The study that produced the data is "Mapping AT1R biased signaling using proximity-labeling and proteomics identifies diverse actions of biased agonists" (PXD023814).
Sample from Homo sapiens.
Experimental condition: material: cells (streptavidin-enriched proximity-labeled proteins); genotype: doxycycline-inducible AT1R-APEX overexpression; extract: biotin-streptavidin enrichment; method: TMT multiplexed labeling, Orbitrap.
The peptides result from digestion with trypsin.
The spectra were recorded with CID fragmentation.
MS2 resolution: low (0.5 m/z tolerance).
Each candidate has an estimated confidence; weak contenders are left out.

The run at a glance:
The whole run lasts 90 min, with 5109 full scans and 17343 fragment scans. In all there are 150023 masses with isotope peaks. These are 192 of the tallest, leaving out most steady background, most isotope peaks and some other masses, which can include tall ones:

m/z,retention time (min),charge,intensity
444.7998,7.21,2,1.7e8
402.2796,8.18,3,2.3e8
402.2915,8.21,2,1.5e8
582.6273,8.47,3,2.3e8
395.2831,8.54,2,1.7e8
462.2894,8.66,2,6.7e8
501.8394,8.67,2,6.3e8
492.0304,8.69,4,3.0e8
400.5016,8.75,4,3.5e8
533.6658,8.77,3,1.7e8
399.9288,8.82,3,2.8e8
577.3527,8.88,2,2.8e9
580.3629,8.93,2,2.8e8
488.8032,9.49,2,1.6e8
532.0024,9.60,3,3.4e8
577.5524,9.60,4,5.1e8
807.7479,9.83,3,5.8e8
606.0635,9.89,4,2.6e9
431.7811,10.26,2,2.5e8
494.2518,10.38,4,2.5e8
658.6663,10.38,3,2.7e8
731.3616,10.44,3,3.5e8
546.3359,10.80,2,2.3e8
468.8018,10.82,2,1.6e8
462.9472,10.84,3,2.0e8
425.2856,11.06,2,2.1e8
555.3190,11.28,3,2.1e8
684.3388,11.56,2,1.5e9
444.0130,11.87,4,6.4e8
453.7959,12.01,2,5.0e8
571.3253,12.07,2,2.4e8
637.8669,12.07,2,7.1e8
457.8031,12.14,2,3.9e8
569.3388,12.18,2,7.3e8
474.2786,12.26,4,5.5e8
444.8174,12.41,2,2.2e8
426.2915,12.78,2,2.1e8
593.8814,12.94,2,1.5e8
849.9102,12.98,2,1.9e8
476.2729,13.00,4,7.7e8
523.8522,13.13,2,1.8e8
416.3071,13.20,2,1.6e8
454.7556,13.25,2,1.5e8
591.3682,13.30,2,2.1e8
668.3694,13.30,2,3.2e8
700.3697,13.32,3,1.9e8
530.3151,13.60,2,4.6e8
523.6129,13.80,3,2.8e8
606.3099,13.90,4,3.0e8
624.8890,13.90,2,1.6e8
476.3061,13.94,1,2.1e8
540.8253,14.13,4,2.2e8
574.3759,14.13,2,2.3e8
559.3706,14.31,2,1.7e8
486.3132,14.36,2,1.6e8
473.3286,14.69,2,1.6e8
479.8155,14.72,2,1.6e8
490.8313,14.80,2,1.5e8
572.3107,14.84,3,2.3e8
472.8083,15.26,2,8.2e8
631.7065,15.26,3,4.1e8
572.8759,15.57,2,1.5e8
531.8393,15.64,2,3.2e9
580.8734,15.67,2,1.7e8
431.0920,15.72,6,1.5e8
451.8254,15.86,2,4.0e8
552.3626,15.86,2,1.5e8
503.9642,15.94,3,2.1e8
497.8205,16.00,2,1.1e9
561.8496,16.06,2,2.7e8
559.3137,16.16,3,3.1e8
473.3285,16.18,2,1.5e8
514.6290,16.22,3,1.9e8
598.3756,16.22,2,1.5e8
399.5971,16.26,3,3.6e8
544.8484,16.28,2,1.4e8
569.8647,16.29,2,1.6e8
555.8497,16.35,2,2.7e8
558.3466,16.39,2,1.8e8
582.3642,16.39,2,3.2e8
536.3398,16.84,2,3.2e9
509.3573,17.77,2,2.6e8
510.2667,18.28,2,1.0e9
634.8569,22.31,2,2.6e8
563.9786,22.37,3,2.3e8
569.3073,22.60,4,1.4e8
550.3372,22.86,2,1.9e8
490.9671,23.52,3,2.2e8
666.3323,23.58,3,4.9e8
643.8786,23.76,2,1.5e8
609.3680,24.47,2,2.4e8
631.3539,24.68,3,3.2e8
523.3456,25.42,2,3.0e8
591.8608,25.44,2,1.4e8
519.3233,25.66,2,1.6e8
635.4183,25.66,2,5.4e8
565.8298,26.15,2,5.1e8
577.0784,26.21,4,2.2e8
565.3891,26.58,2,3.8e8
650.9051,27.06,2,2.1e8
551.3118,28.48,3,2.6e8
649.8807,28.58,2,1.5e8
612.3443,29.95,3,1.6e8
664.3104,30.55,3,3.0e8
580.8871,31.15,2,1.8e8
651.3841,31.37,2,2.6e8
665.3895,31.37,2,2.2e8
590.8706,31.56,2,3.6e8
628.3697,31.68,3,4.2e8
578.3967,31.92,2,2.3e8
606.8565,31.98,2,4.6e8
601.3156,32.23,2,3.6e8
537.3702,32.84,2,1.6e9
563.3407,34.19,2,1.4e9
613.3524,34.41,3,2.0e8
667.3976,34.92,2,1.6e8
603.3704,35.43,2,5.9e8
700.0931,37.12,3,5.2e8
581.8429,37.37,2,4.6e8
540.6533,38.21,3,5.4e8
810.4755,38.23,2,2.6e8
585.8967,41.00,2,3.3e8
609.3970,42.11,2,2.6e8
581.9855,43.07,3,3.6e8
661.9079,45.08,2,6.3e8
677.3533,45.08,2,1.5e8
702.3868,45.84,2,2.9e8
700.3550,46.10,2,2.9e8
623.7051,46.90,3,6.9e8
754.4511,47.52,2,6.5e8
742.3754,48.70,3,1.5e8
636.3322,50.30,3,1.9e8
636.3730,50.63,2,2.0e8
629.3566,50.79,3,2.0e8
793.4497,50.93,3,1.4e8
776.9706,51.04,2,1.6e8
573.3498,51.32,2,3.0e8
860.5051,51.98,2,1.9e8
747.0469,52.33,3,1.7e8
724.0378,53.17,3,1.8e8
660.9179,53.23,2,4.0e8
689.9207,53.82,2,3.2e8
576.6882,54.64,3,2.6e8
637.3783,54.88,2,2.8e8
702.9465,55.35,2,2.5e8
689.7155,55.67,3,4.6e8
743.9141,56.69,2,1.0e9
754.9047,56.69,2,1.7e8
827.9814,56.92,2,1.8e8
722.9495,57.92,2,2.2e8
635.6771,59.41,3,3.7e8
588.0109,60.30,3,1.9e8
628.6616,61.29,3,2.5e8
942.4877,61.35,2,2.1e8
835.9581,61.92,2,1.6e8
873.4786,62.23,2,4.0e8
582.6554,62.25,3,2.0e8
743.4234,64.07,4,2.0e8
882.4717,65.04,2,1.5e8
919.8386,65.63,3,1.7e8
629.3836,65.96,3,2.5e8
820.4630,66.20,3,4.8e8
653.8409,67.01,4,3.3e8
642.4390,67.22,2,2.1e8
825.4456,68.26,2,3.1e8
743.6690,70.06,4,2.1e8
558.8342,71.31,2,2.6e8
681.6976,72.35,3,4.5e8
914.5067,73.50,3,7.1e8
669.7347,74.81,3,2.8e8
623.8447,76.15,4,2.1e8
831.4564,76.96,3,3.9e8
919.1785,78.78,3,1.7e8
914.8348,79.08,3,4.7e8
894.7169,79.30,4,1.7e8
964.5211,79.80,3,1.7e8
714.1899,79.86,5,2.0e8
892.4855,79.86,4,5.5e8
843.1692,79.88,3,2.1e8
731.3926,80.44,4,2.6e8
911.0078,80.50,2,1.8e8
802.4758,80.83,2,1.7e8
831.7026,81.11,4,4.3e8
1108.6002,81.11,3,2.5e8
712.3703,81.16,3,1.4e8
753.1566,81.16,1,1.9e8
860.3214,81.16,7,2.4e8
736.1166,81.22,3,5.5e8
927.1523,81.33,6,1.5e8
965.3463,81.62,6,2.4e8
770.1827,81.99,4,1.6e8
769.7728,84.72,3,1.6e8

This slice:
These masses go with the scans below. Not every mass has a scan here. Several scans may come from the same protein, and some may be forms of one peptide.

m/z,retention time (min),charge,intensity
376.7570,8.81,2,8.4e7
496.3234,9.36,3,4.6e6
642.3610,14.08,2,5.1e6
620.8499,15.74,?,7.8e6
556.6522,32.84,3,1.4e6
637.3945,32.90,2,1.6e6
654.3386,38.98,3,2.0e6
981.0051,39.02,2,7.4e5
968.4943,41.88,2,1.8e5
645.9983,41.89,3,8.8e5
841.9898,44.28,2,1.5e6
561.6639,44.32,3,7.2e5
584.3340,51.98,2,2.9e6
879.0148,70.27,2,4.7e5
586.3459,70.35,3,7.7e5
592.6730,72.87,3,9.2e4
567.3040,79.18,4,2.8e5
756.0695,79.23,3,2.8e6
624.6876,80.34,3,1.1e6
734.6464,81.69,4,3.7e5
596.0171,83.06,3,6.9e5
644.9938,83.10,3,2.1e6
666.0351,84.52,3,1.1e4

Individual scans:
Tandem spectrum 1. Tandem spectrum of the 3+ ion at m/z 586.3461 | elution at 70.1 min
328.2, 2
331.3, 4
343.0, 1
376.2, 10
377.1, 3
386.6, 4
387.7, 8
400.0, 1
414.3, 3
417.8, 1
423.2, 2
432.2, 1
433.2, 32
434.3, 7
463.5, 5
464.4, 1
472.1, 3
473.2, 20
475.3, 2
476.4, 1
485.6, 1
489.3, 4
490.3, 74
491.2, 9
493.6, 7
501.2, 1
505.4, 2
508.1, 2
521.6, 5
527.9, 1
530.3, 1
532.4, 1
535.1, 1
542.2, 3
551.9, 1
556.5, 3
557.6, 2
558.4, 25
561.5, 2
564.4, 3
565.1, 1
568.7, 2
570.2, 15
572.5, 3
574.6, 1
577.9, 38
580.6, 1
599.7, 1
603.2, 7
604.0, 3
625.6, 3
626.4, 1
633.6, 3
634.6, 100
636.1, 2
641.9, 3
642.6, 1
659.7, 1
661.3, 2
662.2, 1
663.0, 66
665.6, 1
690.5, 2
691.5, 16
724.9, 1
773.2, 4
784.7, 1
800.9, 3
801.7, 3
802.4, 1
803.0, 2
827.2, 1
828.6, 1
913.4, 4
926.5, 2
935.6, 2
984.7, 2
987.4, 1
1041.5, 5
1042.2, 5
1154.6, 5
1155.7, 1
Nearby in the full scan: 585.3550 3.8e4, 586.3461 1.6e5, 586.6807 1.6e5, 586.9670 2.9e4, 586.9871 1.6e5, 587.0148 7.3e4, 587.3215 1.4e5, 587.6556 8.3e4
Sequences that fit:
- [TMT6plex]-SALYYVDLIGGK[TMT6plex], probability 0.98
Source protein: Acylamino-acid-releasing enzyme (APEH, P13798)
Annotation: 376.2 y1, 377.1 y1 isotope, 433.2 y2, 434.3 y2 isotope, 473.2 y3-NH3 or a3, 490.3 y3, 491.2 y3 isotope, 577.9 b8 2+, 634.6 b9 2+, 663.0 b10 2+, 691.5 b11 2+, 1041.5 b7, 1154.6 b8, 1155.7 b8 isotope

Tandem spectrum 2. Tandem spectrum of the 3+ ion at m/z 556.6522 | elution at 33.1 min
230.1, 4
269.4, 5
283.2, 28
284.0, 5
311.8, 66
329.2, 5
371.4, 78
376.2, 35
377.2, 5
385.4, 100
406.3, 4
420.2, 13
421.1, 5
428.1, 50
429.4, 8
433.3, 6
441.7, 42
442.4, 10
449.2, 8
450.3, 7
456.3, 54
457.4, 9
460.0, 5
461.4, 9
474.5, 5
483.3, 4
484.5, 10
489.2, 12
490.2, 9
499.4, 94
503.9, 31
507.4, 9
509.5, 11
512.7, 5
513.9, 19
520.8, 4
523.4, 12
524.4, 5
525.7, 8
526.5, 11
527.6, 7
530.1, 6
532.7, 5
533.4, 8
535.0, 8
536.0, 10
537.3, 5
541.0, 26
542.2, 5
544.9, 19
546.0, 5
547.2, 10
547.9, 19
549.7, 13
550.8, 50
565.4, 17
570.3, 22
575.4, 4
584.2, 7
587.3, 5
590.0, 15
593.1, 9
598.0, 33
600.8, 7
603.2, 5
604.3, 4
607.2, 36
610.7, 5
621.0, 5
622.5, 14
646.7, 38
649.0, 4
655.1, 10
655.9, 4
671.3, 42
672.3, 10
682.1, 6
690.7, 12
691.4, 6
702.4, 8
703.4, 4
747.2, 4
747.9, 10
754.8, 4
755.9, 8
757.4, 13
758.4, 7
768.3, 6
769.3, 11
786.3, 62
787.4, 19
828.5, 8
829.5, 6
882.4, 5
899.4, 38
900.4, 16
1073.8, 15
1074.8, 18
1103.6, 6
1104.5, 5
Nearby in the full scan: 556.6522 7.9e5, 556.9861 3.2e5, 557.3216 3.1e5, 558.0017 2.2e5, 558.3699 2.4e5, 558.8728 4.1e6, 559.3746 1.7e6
Sequences that fit:
- [TMT6plex]-VVHGFLDTNPAIR, probability 0.99
Source protein: N-terminal kinase-like protein (SCYL1, Q96KG9)
Annotation: 283.2 b3 2+, 311.8 b4 2+, 329.2 b1, 385.4 b5 2+, 428.1 b2, 441.7 b6 2+, 456.3 y4, 457.4 y4 isotope, 499.4 b7 2+, 537.3 a3, 541.0 b8-H2O 2+, 549.7 b8 2+, 550.8 precursor-H2O 3+, 565.4 b3, 570.3 y5, 598.0 b9-H2O 2+, 607.2 b9 2+, 622.5 b4, 671.3 y6, 672.3 y6 isotope, 786.3 y7, 787.4 y7 isotope, 899.4 y8, 900.4 y8 isotope, 1103.6 y10, 1104.5 y10 isotope

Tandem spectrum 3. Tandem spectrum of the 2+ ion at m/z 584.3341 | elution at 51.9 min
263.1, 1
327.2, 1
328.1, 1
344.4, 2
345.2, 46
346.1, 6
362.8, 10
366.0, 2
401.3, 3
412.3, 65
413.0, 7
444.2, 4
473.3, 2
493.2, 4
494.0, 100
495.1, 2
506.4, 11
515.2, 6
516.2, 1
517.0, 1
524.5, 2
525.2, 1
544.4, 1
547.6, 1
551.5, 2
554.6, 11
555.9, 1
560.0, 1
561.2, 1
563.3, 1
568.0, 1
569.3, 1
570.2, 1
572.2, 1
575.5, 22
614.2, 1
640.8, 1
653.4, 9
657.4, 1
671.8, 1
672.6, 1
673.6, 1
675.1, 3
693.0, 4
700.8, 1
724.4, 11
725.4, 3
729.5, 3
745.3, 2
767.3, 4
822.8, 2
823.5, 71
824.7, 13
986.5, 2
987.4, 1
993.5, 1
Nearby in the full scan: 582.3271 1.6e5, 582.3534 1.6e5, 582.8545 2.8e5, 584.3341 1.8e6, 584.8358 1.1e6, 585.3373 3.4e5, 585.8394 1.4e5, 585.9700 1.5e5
Sequences that fit:
- [TMT6plex]-NPLVAVYY, probability 0.99
Source protein: E3 ubiquitin-protein ligase CHIP (STUB1, Q9UNE7)
Annotation: 345.2 y2, 444.2 y3, 515.2 y4, 516.2 y4 isotope, 575.5 precursor-H2O 2+, 653.4 b4, 724.4 b5, 725.4 b5 isotope, 823.5 b6, 824.7 b6 isotope

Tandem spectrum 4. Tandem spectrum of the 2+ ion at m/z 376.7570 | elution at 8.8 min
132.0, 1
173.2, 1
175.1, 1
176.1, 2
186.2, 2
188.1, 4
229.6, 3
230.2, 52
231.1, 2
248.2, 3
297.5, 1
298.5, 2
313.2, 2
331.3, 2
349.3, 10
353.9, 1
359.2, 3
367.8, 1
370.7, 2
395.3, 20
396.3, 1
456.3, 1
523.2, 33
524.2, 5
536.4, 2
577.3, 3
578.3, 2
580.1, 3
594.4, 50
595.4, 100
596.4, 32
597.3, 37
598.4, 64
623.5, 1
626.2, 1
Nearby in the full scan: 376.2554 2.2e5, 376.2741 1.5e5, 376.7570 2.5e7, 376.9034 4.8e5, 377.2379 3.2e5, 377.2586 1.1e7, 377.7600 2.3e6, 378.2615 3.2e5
Sequences that fit: unknown

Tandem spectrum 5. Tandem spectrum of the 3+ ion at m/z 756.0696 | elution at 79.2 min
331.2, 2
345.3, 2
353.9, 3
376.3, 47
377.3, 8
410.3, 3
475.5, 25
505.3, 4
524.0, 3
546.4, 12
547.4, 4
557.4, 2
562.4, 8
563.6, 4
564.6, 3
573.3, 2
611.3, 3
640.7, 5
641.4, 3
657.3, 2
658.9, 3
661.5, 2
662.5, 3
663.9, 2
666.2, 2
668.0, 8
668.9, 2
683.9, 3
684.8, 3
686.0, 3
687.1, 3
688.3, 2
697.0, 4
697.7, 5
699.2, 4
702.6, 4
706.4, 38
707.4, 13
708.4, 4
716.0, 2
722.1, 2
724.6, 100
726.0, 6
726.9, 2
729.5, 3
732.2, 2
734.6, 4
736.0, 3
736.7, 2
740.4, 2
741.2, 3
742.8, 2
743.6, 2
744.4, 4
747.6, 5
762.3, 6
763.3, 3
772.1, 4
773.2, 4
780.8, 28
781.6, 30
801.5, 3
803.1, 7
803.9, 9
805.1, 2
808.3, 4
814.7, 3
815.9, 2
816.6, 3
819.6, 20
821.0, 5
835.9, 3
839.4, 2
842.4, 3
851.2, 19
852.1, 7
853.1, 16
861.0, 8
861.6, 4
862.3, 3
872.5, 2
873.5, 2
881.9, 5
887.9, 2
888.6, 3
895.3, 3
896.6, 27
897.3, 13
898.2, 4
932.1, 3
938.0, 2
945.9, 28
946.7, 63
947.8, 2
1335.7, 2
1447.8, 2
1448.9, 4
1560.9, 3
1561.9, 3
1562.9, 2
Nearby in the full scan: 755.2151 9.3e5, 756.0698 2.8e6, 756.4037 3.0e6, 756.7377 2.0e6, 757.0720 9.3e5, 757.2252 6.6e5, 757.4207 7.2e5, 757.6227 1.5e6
Sequences that fit:
- [TMT6plex]-ALFSNPMDDNLIC[Carbamidomethyl]AVK[TMT6plex], probability 0.99
Source protein: Polyadenylate-binding protein-interacting protein 1 (PAIP1, Q9H074)
Annotation: 376.3 y1, 377.3 y1 isotope, 475.5 y2, 546.4 y3, 547.4 y3 isotope, 706.4 y4, 707.4 y4 isotope, 724.6 b11 2+, 780.8 b12 2+, 819.6 y5, 861.0 b13 2+, 896.6 b14 2+, 945.9 b15 2+, 1447.8 b11, 1560.9 b12, 1561.9 b12 isotope

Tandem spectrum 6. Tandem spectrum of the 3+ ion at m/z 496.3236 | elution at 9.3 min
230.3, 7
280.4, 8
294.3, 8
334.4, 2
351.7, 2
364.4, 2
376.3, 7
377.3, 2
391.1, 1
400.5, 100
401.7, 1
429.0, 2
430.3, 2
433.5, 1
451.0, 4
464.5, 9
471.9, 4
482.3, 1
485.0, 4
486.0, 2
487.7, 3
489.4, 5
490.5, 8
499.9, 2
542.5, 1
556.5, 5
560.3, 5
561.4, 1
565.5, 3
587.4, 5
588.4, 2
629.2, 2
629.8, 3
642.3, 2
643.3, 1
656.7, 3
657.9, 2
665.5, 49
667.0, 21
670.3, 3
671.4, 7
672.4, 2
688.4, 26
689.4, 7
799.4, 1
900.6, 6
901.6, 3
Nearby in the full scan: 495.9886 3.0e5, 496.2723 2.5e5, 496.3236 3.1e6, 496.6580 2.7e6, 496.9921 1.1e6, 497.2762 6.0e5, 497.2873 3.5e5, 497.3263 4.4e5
Sequences that fit:
- [TMT6plex]-K[TMT6plex]PDQAIK[TMT6plex], probability 0.99
Source protein: Acylamino-acid-releasing enzyme (APEH, P13798)
Annotation: 294.3 b1 2+, 376.3 y1, 377.3 y1 isotope, 400.5 b3 2+, 451.0 y6 2+, 464.5 b4 2+, 489.4 y2, 490.5 precursor-H2O 3+, 556.5 b6 2+, 560.3 y3, 561.4 y3 isotope, 587.4 b1, 588.4 b1 isotope, 688.4 y4, 689.4 y4 isotope, 900.6 y6, 901.6 y6 isotope

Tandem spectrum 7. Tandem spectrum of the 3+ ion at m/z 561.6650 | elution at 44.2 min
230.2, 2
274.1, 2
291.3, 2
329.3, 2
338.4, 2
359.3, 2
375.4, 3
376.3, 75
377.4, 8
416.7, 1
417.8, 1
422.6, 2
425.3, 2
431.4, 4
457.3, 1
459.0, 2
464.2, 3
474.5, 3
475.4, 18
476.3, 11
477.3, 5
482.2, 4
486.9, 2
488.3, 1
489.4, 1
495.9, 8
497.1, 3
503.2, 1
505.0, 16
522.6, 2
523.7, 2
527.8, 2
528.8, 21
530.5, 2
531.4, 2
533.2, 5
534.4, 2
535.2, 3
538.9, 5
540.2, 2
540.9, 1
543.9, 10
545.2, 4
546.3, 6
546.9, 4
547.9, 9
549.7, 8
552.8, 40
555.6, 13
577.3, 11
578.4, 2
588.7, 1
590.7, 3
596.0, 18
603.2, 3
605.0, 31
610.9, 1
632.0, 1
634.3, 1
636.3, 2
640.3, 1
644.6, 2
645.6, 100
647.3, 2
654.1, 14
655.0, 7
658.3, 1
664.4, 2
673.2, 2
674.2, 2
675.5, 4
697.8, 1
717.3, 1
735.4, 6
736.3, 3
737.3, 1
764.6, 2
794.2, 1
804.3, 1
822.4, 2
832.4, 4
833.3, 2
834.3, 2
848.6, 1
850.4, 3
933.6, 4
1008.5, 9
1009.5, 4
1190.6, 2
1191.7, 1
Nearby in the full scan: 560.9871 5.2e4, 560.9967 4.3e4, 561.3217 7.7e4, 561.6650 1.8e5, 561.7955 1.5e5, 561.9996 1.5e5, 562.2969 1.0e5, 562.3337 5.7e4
Sequences that fit:
- [TMT6plex]-SFLGTSGELSVK[TMT6plex], probability 0.99
Source protein: Inactive tyrosine-protein kinase PEAK1 (PEAK1, Q9H792)
Annotation: 338.4 y4 2+, 376.3 y1, 377.4 y1 isotope, 464.2 b2, 475.4 y2, 495.9 b8-H2O 2+, 505.0 b8 2+, 555.6 precursor-H2O 3+, 577.3 b3, 578.4 b3 isotope, 596.0 b10-H2O 2+, 605.0 b10 2+, 645.6 b11-H2O 2+, 654.1 b11 2+, 675.5 y4, 735.4 b5, 736.3 b5 isotope, 1008.5 b8, 1009.5 b8 isotope

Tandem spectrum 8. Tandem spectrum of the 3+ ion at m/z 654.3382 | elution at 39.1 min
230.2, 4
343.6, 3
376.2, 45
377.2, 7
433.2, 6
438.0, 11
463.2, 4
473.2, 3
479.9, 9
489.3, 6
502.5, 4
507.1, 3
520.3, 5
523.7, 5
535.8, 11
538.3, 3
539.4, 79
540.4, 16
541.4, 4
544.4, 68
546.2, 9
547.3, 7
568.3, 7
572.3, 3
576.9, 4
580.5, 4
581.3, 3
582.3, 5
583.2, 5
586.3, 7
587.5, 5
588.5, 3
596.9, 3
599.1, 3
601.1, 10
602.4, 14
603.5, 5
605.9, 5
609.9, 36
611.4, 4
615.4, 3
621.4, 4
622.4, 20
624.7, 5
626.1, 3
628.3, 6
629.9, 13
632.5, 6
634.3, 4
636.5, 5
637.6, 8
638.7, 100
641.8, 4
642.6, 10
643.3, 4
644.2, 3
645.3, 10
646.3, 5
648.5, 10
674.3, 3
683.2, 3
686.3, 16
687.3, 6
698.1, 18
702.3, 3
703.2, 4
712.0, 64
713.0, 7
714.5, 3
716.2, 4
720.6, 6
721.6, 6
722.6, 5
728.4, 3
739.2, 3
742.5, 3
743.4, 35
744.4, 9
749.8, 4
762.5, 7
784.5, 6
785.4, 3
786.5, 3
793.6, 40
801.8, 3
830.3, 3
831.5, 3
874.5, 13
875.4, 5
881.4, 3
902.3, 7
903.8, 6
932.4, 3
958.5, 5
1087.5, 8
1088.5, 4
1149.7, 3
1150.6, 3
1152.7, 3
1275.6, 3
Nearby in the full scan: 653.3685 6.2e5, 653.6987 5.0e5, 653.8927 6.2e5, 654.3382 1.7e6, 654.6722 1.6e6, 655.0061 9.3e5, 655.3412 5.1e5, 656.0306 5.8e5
Sequences that fit:
- [TMT6plex]-C[Carbamidomethyl]VINNQEMGFYK[TMT6plex], probability 0.99
Source protein: Spectrin beta chain, non-erythrocytic 1 (SPTBN1, Q01082)
Annotation: 376.2 y1, 377.2 y1 isotope, 438.0 y5 2+, 479.9 b6 2+, 489.3 b2, 539.4 y2, 540.4 y2 isotope, 544.4 b7 2+, 602.4 b3, 603.5 b3 isotope, 609.9 b8 2+, 638.7 b9 2+, 648.5 precursor-H2O 3+, 686.3 y3, 687.3 y3 isotope, 712.0 b10 2+, 743.4 y4, 744.4 y4 isotope, 793.6 b11 2+, 830.3 b5, 874.5 y5, 875.4 y5 isotope, 958.5 b6, 1087.5 b7, 1088.5 b7 isotope, 1275.6 b9

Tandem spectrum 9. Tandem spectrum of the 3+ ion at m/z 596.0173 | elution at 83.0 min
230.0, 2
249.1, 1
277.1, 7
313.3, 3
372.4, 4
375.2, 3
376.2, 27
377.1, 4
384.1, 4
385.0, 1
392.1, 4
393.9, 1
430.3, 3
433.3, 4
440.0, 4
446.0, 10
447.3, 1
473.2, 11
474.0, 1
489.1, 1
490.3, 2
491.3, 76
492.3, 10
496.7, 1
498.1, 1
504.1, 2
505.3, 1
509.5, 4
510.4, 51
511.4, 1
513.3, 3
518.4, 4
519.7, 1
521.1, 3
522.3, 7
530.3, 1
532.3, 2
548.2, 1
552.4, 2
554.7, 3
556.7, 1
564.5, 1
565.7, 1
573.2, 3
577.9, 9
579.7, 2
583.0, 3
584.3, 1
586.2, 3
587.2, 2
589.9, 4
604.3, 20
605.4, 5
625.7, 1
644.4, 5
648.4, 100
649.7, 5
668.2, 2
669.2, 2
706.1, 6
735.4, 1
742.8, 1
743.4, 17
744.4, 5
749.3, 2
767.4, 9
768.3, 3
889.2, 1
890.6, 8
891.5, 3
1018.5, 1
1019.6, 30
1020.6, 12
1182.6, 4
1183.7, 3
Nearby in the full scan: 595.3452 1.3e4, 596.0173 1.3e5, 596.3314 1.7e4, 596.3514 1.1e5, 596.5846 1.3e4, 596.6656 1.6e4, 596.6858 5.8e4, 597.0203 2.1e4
Sequences that fit:
- [TMT6plex]-SLTLVFEYLDK[TMT6plex], probability 0.99
Source protein: Cyclin-dependent kinase 17 (CDK17, Q00537) (or a close relative)
Annotation: 372.4 b5 2+, 376.2 y1, 377.1 y1 isotope, 430.3 b2, 446.0 b6 2+, 473.2 y2-H2O, 474.0 y2-H2O isotope, 491.3 y2, 492.3 y2 isotope, 510.4 b7 2+, 522.3 y6 2+, 586.2 y3-H2O, 604.3 y3, 605.4 y3 isotope, 644.4 b4, 648.4 b9 2+, 743.4 b5, 744.4 b5 isotope, 749.3 y4-H2O, 767.4 y4, 768.3 y4 isotope, 890.6 b6, 891.5 b6 isotope, 1019.6 b7, 1020.6 b7 isotope, 1182.6 b8, 1183.7 b8 isotope

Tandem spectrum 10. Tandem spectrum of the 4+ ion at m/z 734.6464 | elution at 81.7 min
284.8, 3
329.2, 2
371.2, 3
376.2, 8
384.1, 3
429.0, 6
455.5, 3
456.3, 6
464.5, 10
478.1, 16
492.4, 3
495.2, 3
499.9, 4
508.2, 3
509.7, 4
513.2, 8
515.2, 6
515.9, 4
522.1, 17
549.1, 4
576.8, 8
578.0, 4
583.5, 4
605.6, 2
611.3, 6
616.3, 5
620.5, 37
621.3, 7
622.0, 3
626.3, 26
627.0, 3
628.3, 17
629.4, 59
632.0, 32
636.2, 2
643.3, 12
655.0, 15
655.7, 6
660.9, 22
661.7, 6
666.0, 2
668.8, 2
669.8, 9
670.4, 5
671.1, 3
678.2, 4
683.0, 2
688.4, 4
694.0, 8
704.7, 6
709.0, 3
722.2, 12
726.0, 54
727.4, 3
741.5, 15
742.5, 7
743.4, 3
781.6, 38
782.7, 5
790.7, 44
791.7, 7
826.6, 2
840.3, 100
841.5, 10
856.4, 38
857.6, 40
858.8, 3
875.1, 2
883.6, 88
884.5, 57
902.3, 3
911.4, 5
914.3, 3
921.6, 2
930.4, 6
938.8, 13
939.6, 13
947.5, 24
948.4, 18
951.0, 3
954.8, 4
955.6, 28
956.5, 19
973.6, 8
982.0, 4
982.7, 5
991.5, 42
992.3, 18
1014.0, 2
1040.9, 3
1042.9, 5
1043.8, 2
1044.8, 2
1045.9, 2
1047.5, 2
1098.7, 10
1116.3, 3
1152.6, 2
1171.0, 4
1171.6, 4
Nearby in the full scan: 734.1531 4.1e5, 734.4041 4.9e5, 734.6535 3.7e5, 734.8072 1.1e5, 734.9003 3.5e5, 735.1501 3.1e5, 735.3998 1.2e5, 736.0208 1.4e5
Sequences that fit:
- [TMT6plex]-VWLIDVSQSVEPTHPHGLEFLFR, probability 0.99
Source protein: Serine/threonine-protein kinase RIO3 (RIOK3, O14730)
Annotation: 329.2 b1, 515.2 b2, 628.3 b3, 629.4 b9 2+, 632.0 y16 3+, 726.0 y12 2+, 741.5 b4, 742.5 b4 isotope, 790.7 y13 2+, 840.3 y14 2+, 856.4 b5, 883.6 y15 2+, 947.5 y16 2+, 955.6 b6, 956.5 b6 isotope, 991.5 y17 2+

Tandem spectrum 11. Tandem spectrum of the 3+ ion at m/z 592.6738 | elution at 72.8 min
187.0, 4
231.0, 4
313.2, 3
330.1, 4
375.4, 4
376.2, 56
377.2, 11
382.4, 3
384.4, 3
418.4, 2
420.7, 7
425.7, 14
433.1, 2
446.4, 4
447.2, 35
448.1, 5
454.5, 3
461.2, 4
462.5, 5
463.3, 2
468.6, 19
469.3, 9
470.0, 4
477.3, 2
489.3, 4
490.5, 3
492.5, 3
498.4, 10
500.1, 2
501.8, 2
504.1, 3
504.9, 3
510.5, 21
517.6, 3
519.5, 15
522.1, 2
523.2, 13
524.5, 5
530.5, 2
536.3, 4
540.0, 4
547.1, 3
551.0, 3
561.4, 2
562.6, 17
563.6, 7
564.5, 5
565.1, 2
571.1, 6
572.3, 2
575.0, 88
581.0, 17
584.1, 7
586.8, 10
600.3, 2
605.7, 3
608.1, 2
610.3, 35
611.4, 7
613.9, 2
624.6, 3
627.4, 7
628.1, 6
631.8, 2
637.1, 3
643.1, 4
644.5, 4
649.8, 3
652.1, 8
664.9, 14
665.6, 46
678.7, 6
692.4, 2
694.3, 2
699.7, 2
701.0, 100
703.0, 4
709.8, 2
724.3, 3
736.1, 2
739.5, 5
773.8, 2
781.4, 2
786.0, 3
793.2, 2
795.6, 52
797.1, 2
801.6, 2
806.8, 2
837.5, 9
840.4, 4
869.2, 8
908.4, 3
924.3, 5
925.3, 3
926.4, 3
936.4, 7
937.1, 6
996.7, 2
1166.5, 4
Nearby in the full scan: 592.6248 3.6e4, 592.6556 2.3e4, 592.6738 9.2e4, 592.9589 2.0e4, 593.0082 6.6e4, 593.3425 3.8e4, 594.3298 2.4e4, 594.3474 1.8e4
Sequences that fit:
- [TMT6plex]-SMLYLVTEYAK[TMT6plex], probability 0.99
Source protein: Serine/threonine-protein kinase SIK2 (SIK2, Q9H0K1)
Annotation: 376.2 y1, 377.2 y1 isotope, 420.7 y5 2+, 447.2 y2, 468.6 b6 2+, 510.5 b7-H2O 2+, 519.5 b7 2+, 561.4 b3, 575.0 b8-H2O 2+, 586.8 precursor-H2O 3+, 610.3 y3, 611.4 y3 isotope, 664.9 y9 2+, 665.6 b9 2+, 701.0 b10 2+, 724.3 b4, 739.5 y4, 837.5 b5, 840.4 y5, 936.4 b6, 1166.5 b8

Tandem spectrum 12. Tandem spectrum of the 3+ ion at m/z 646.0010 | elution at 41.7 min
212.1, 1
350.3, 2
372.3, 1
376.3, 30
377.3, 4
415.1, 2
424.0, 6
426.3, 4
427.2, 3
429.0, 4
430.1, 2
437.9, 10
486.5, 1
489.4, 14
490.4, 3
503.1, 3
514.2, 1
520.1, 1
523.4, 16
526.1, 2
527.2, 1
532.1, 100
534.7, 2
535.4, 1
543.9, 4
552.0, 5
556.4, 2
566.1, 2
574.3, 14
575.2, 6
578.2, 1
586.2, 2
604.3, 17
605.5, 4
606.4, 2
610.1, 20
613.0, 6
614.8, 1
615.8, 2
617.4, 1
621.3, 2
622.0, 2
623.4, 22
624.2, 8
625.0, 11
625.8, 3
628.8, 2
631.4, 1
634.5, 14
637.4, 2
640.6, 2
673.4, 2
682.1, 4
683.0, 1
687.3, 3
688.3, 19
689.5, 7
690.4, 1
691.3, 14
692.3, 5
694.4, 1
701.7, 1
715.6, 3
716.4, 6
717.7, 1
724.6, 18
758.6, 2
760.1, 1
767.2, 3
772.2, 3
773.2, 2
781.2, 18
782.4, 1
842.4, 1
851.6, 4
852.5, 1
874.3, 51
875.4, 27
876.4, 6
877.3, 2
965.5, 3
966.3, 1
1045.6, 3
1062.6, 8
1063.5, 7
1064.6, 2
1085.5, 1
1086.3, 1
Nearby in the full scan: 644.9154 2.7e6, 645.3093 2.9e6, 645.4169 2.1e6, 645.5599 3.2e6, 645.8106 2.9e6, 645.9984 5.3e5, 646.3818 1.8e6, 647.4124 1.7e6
Sequences that fit:
- [TMT6plex]-C[Carbamidomethyl]LANWPNC[Carbamidomethyl]SDLK[TMT6plex], probability 0.99
Source protein: DEP domain-containing protein 1B (DEPDC1B, Q8WUY9)
Annotation: 376.3 y1, 377.3 y1 isotope, 437.9 b5 2+, 489.4 y2, 490.4 y2 isotope, 532.1 y7 2+, 574.3 b3, 575.2 b3 isotope, 604.3 y3, 605.5 y3 isotope, 623.4 b8 2+, 625.0 y8 2+, 688.3 b4, 689.5 b4 isotope, 691.3 y4, 692.3 y4 isotope, 724.6 b10 2+, 781.2 b11 2+, 851.6 y5, 852.5 y5 isotope, 874.3 b5, 875.4 b5 isotope, 965.5 y6, 966.3 y6 isotope, 1062.6 y7, 1063.5 y7 isotope

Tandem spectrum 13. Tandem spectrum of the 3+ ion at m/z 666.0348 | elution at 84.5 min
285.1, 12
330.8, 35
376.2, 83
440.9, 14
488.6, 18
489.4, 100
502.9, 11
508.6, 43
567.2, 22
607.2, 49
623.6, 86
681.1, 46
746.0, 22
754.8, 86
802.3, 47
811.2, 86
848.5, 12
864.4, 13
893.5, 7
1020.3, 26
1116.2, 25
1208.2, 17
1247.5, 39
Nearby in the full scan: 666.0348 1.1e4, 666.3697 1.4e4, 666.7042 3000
Sequences that fit: none found

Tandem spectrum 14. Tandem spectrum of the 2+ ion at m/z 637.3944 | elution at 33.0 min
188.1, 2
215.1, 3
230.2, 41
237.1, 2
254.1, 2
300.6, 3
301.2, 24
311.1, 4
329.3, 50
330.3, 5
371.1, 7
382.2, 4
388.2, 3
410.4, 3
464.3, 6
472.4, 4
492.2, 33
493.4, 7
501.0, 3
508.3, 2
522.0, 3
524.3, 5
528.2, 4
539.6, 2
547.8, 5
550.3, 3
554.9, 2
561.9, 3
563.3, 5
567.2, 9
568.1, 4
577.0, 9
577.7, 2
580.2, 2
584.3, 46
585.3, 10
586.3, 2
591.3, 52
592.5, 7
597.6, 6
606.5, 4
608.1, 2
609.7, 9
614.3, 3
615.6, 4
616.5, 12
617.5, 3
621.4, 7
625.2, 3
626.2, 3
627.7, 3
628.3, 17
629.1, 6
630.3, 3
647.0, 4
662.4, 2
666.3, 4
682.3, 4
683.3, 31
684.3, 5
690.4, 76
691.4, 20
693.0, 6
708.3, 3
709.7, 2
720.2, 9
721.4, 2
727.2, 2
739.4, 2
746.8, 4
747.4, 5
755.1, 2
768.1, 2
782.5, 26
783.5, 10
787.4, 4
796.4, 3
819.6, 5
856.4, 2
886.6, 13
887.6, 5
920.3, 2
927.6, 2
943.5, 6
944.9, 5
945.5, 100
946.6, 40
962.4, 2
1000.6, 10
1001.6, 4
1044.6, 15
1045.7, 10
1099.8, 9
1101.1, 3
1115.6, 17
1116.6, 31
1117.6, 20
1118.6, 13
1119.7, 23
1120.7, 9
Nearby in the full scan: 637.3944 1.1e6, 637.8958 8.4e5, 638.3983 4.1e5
Sequences that fit:
- [TMT6plex]-VYVVPVGGVR, probability 0.99
Source protein: Actin maturation protease (ACTMAP, Q5BKX5)
Annotation: 301.2 a1, 329.3 b1, 371.1 y4-NH3, 388.2 y4, 464.3 a2, 492.2 b2, 493.4 b2 isotope, 563.3 a3, 567.2 y6-NH3, 568.1 y6-NH3 isotope, 584.3 y6, 585.3 y6 isotope, 591.3 b3, 592.5 b3 isotope, 628.3 precursor-H2O 2+, 662.4 a4, 666.3 y7-NH3, 683.3 y7, 684.3 y7 isotope, 690.4 b4, 691.4 b4 isotope, 782.5 y8, 783.5 y8 isotope, 787.4 b5, 886.6 b6, 887.6 b6 isotope, 943.5 b7, 945.5 y9, 946.6 y9 isotope, 1000.6 b8, 1001.6 b8 isotope, 1099.8 b9

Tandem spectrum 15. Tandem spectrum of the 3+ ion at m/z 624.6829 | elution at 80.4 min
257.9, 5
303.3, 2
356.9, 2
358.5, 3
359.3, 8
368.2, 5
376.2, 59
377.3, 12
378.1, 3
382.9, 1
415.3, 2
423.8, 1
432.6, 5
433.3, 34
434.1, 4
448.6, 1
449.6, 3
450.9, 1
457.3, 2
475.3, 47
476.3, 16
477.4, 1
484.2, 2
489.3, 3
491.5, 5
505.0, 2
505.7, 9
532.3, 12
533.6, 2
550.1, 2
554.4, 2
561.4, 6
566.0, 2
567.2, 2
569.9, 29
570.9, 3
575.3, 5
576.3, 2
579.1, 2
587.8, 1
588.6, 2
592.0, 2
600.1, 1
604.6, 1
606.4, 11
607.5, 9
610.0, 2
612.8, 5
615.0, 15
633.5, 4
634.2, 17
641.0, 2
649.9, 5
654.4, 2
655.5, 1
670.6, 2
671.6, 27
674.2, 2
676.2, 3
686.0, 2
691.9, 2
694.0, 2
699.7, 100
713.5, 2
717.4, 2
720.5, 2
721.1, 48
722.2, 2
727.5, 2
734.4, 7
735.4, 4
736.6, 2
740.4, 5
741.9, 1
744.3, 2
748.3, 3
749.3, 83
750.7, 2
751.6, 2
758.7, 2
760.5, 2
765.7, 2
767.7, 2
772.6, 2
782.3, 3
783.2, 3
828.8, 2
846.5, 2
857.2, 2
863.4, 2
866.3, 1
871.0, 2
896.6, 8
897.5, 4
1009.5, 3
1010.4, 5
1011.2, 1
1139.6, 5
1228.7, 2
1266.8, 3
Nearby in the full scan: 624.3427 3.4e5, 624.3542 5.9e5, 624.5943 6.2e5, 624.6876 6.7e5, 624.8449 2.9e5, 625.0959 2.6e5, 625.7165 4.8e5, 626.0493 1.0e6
Sequences that fit:
- [TMT6plex]-FYLENLEQMVK[TMT6plex], probability 0.99
Source protein: Nucleolar complex protein 3 homolog (NOC3L, Q8WTT2)
Annotation: 359.3 y1-NH3, 376.2 y1, 457.3 y2-H2O, 475.3 y2, 476.3 y2 isotope, 505.7 b6 2+, 569.9 b7 2+, 606.4 y3, 634.2 b8 2+, 699.7 b9 2+, 717.4 y4-NH3, 734.4 y4, 735.4 y4 isotope, 748.3 y10 2+, 749.3 b10 2+, 1009.5 b6, 1266.8 b8

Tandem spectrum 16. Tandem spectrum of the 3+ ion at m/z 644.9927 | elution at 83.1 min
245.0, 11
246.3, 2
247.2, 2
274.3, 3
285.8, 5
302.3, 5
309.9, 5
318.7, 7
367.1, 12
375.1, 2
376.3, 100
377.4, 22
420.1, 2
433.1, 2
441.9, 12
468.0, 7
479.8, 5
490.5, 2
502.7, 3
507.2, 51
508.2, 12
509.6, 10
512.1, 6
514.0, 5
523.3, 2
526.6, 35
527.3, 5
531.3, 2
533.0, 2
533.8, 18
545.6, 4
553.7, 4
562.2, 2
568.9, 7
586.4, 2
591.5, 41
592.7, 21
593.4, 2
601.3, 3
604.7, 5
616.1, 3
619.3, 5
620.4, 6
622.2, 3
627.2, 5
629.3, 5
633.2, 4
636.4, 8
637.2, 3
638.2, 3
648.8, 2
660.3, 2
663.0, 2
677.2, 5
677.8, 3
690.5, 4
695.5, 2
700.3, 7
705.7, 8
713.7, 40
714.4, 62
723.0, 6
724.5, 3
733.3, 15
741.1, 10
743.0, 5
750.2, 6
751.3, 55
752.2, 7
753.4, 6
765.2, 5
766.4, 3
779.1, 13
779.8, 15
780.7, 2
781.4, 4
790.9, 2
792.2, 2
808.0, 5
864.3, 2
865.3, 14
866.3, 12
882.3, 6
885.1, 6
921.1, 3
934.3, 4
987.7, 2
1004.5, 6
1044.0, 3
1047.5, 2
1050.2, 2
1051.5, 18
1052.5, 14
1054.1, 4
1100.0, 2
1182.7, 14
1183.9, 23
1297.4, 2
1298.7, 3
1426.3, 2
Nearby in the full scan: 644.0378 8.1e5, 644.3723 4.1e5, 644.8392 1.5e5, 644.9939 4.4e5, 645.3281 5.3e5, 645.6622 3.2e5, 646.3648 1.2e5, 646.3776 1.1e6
Sequences that fit:
- [TMT6plex]-LYIMDWMDEMK[TMT6plex], probability 0.99
Source protein: Spectrin beta chain, non-erythrocytic 1 (SPTBN1, Q01082)
Annotation: 376.3 y1, 377.4 y1 isotope, 441.9 y5 2+, 507.2 y2, 508.2 y2 isotope, 526.6 b6 2+, 591.5 a3 or b7 2+, 636.4 y3, 637.2 y3 isotope, 713.7 b9 2+, 714.4 y9 2+, 733.3 y4-H2O or b4-NH3, 751.3 y4, 752.2 y4 isotope, 779.8 b10 2+, 865.3 b5 or y5-NH3, 882.3 y5, 1051.5 b6, 1052.5 b6 isotope, 1182.7 b7

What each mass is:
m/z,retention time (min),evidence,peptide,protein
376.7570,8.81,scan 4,no label,-
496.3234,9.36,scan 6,[TMT6plex]-K[TMT6plex]PDQAIK[TMT6plex],APEH
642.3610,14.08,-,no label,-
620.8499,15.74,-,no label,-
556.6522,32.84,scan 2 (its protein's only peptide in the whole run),[TMT6plex]-VVHGFLDTNPAIR,SCYL1 (rests on one peptide)
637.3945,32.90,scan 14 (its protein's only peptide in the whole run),[TMT6plex]-VYVVPVGGVR,ACTMAP (rests on one peptide)
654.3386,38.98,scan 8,[TMT6plex]-C[Carbamidomethyl]VINNQEMGFYK[TMT6plex],SPTBN1
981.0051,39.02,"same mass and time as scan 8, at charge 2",[TMT6plex]-C[Carbamidomethyl]VINNQEMGFYK[TMT6plex],SPTBN1
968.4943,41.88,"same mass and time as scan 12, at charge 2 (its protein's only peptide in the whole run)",[TMT6plex]-C[Carbamidomethyl]LANWPNC[Carbamidomethyl]SDLK[TMT6plex],DEPDC1B (rests on one peptide)
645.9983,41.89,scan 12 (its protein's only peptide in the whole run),[TMT6plex]-C[Carbamidomethyl]LANWPNC[Carbamidomethyl]SDLK[TMT6plex],DEPDC1B (rests on one peptide)
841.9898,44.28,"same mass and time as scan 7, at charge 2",[TMT6plex]-SFLGTSGELSVK[TMT6plex],PEAK1
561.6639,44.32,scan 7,[TMT6plex]-SFLGTSGELSVK[TMT6plex],PEAK1
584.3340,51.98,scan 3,[TMT6plex]-NPLVAVYY,STUB1
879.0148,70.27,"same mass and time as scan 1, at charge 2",[TMT6plex]-SALYYVDLIGGK[TMT6plex],APEH
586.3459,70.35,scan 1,[TMT6plex]-SALYYVDLIGGK[TMT6plex],APEH
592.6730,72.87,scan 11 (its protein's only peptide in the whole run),[TMT6plex]-SMLYLVTEYAK[TMT6plex],SIK2 (rests on one peptide)
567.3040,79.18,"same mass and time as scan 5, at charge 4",[TMT6plex]-ALFSNPMDDNLIC[Carbamidomethyl]AVK[TMT6plex],PAIP1
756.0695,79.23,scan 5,[TMT6plex]-ALFSNPMDDNLIC[Carbamidomethyl]AVK[TMT6plex],PAIP1
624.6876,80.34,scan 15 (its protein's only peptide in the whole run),[TMT6plex]-FYLENLEQMVK[TMT6plex],NOC3L (rests on one peptide)
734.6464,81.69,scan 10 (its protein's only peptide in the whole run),[TMT6plex]-VWLIDVSQSVEPTHPHGLEFLFR,RIOK3 (rests on one peptide)
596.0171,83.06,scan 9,[TMT6plex]-SLTLVFEYLDK[TMT6plex],CDK17 (or a close relative)
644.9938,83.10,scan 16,[TMT6plex]-LYIMDWMDEMK[TMT6plex],SPTBN1
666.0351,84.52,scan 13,no label,-

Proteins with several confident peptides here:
- Scans 1 and 6: 2 peptides of Acylamino-acid-releasing enzyme (APEH, P13798). These scans cover residues 196-202 and 280-291 of its 732 residues.
- Scans 8 and 16: 2 peptides of Spectrin beta chain, non-erythrocytic 1 (SPTBN1, Q01082). These scans cover residues 538-548 and 2227-2238 of its 2364 residues.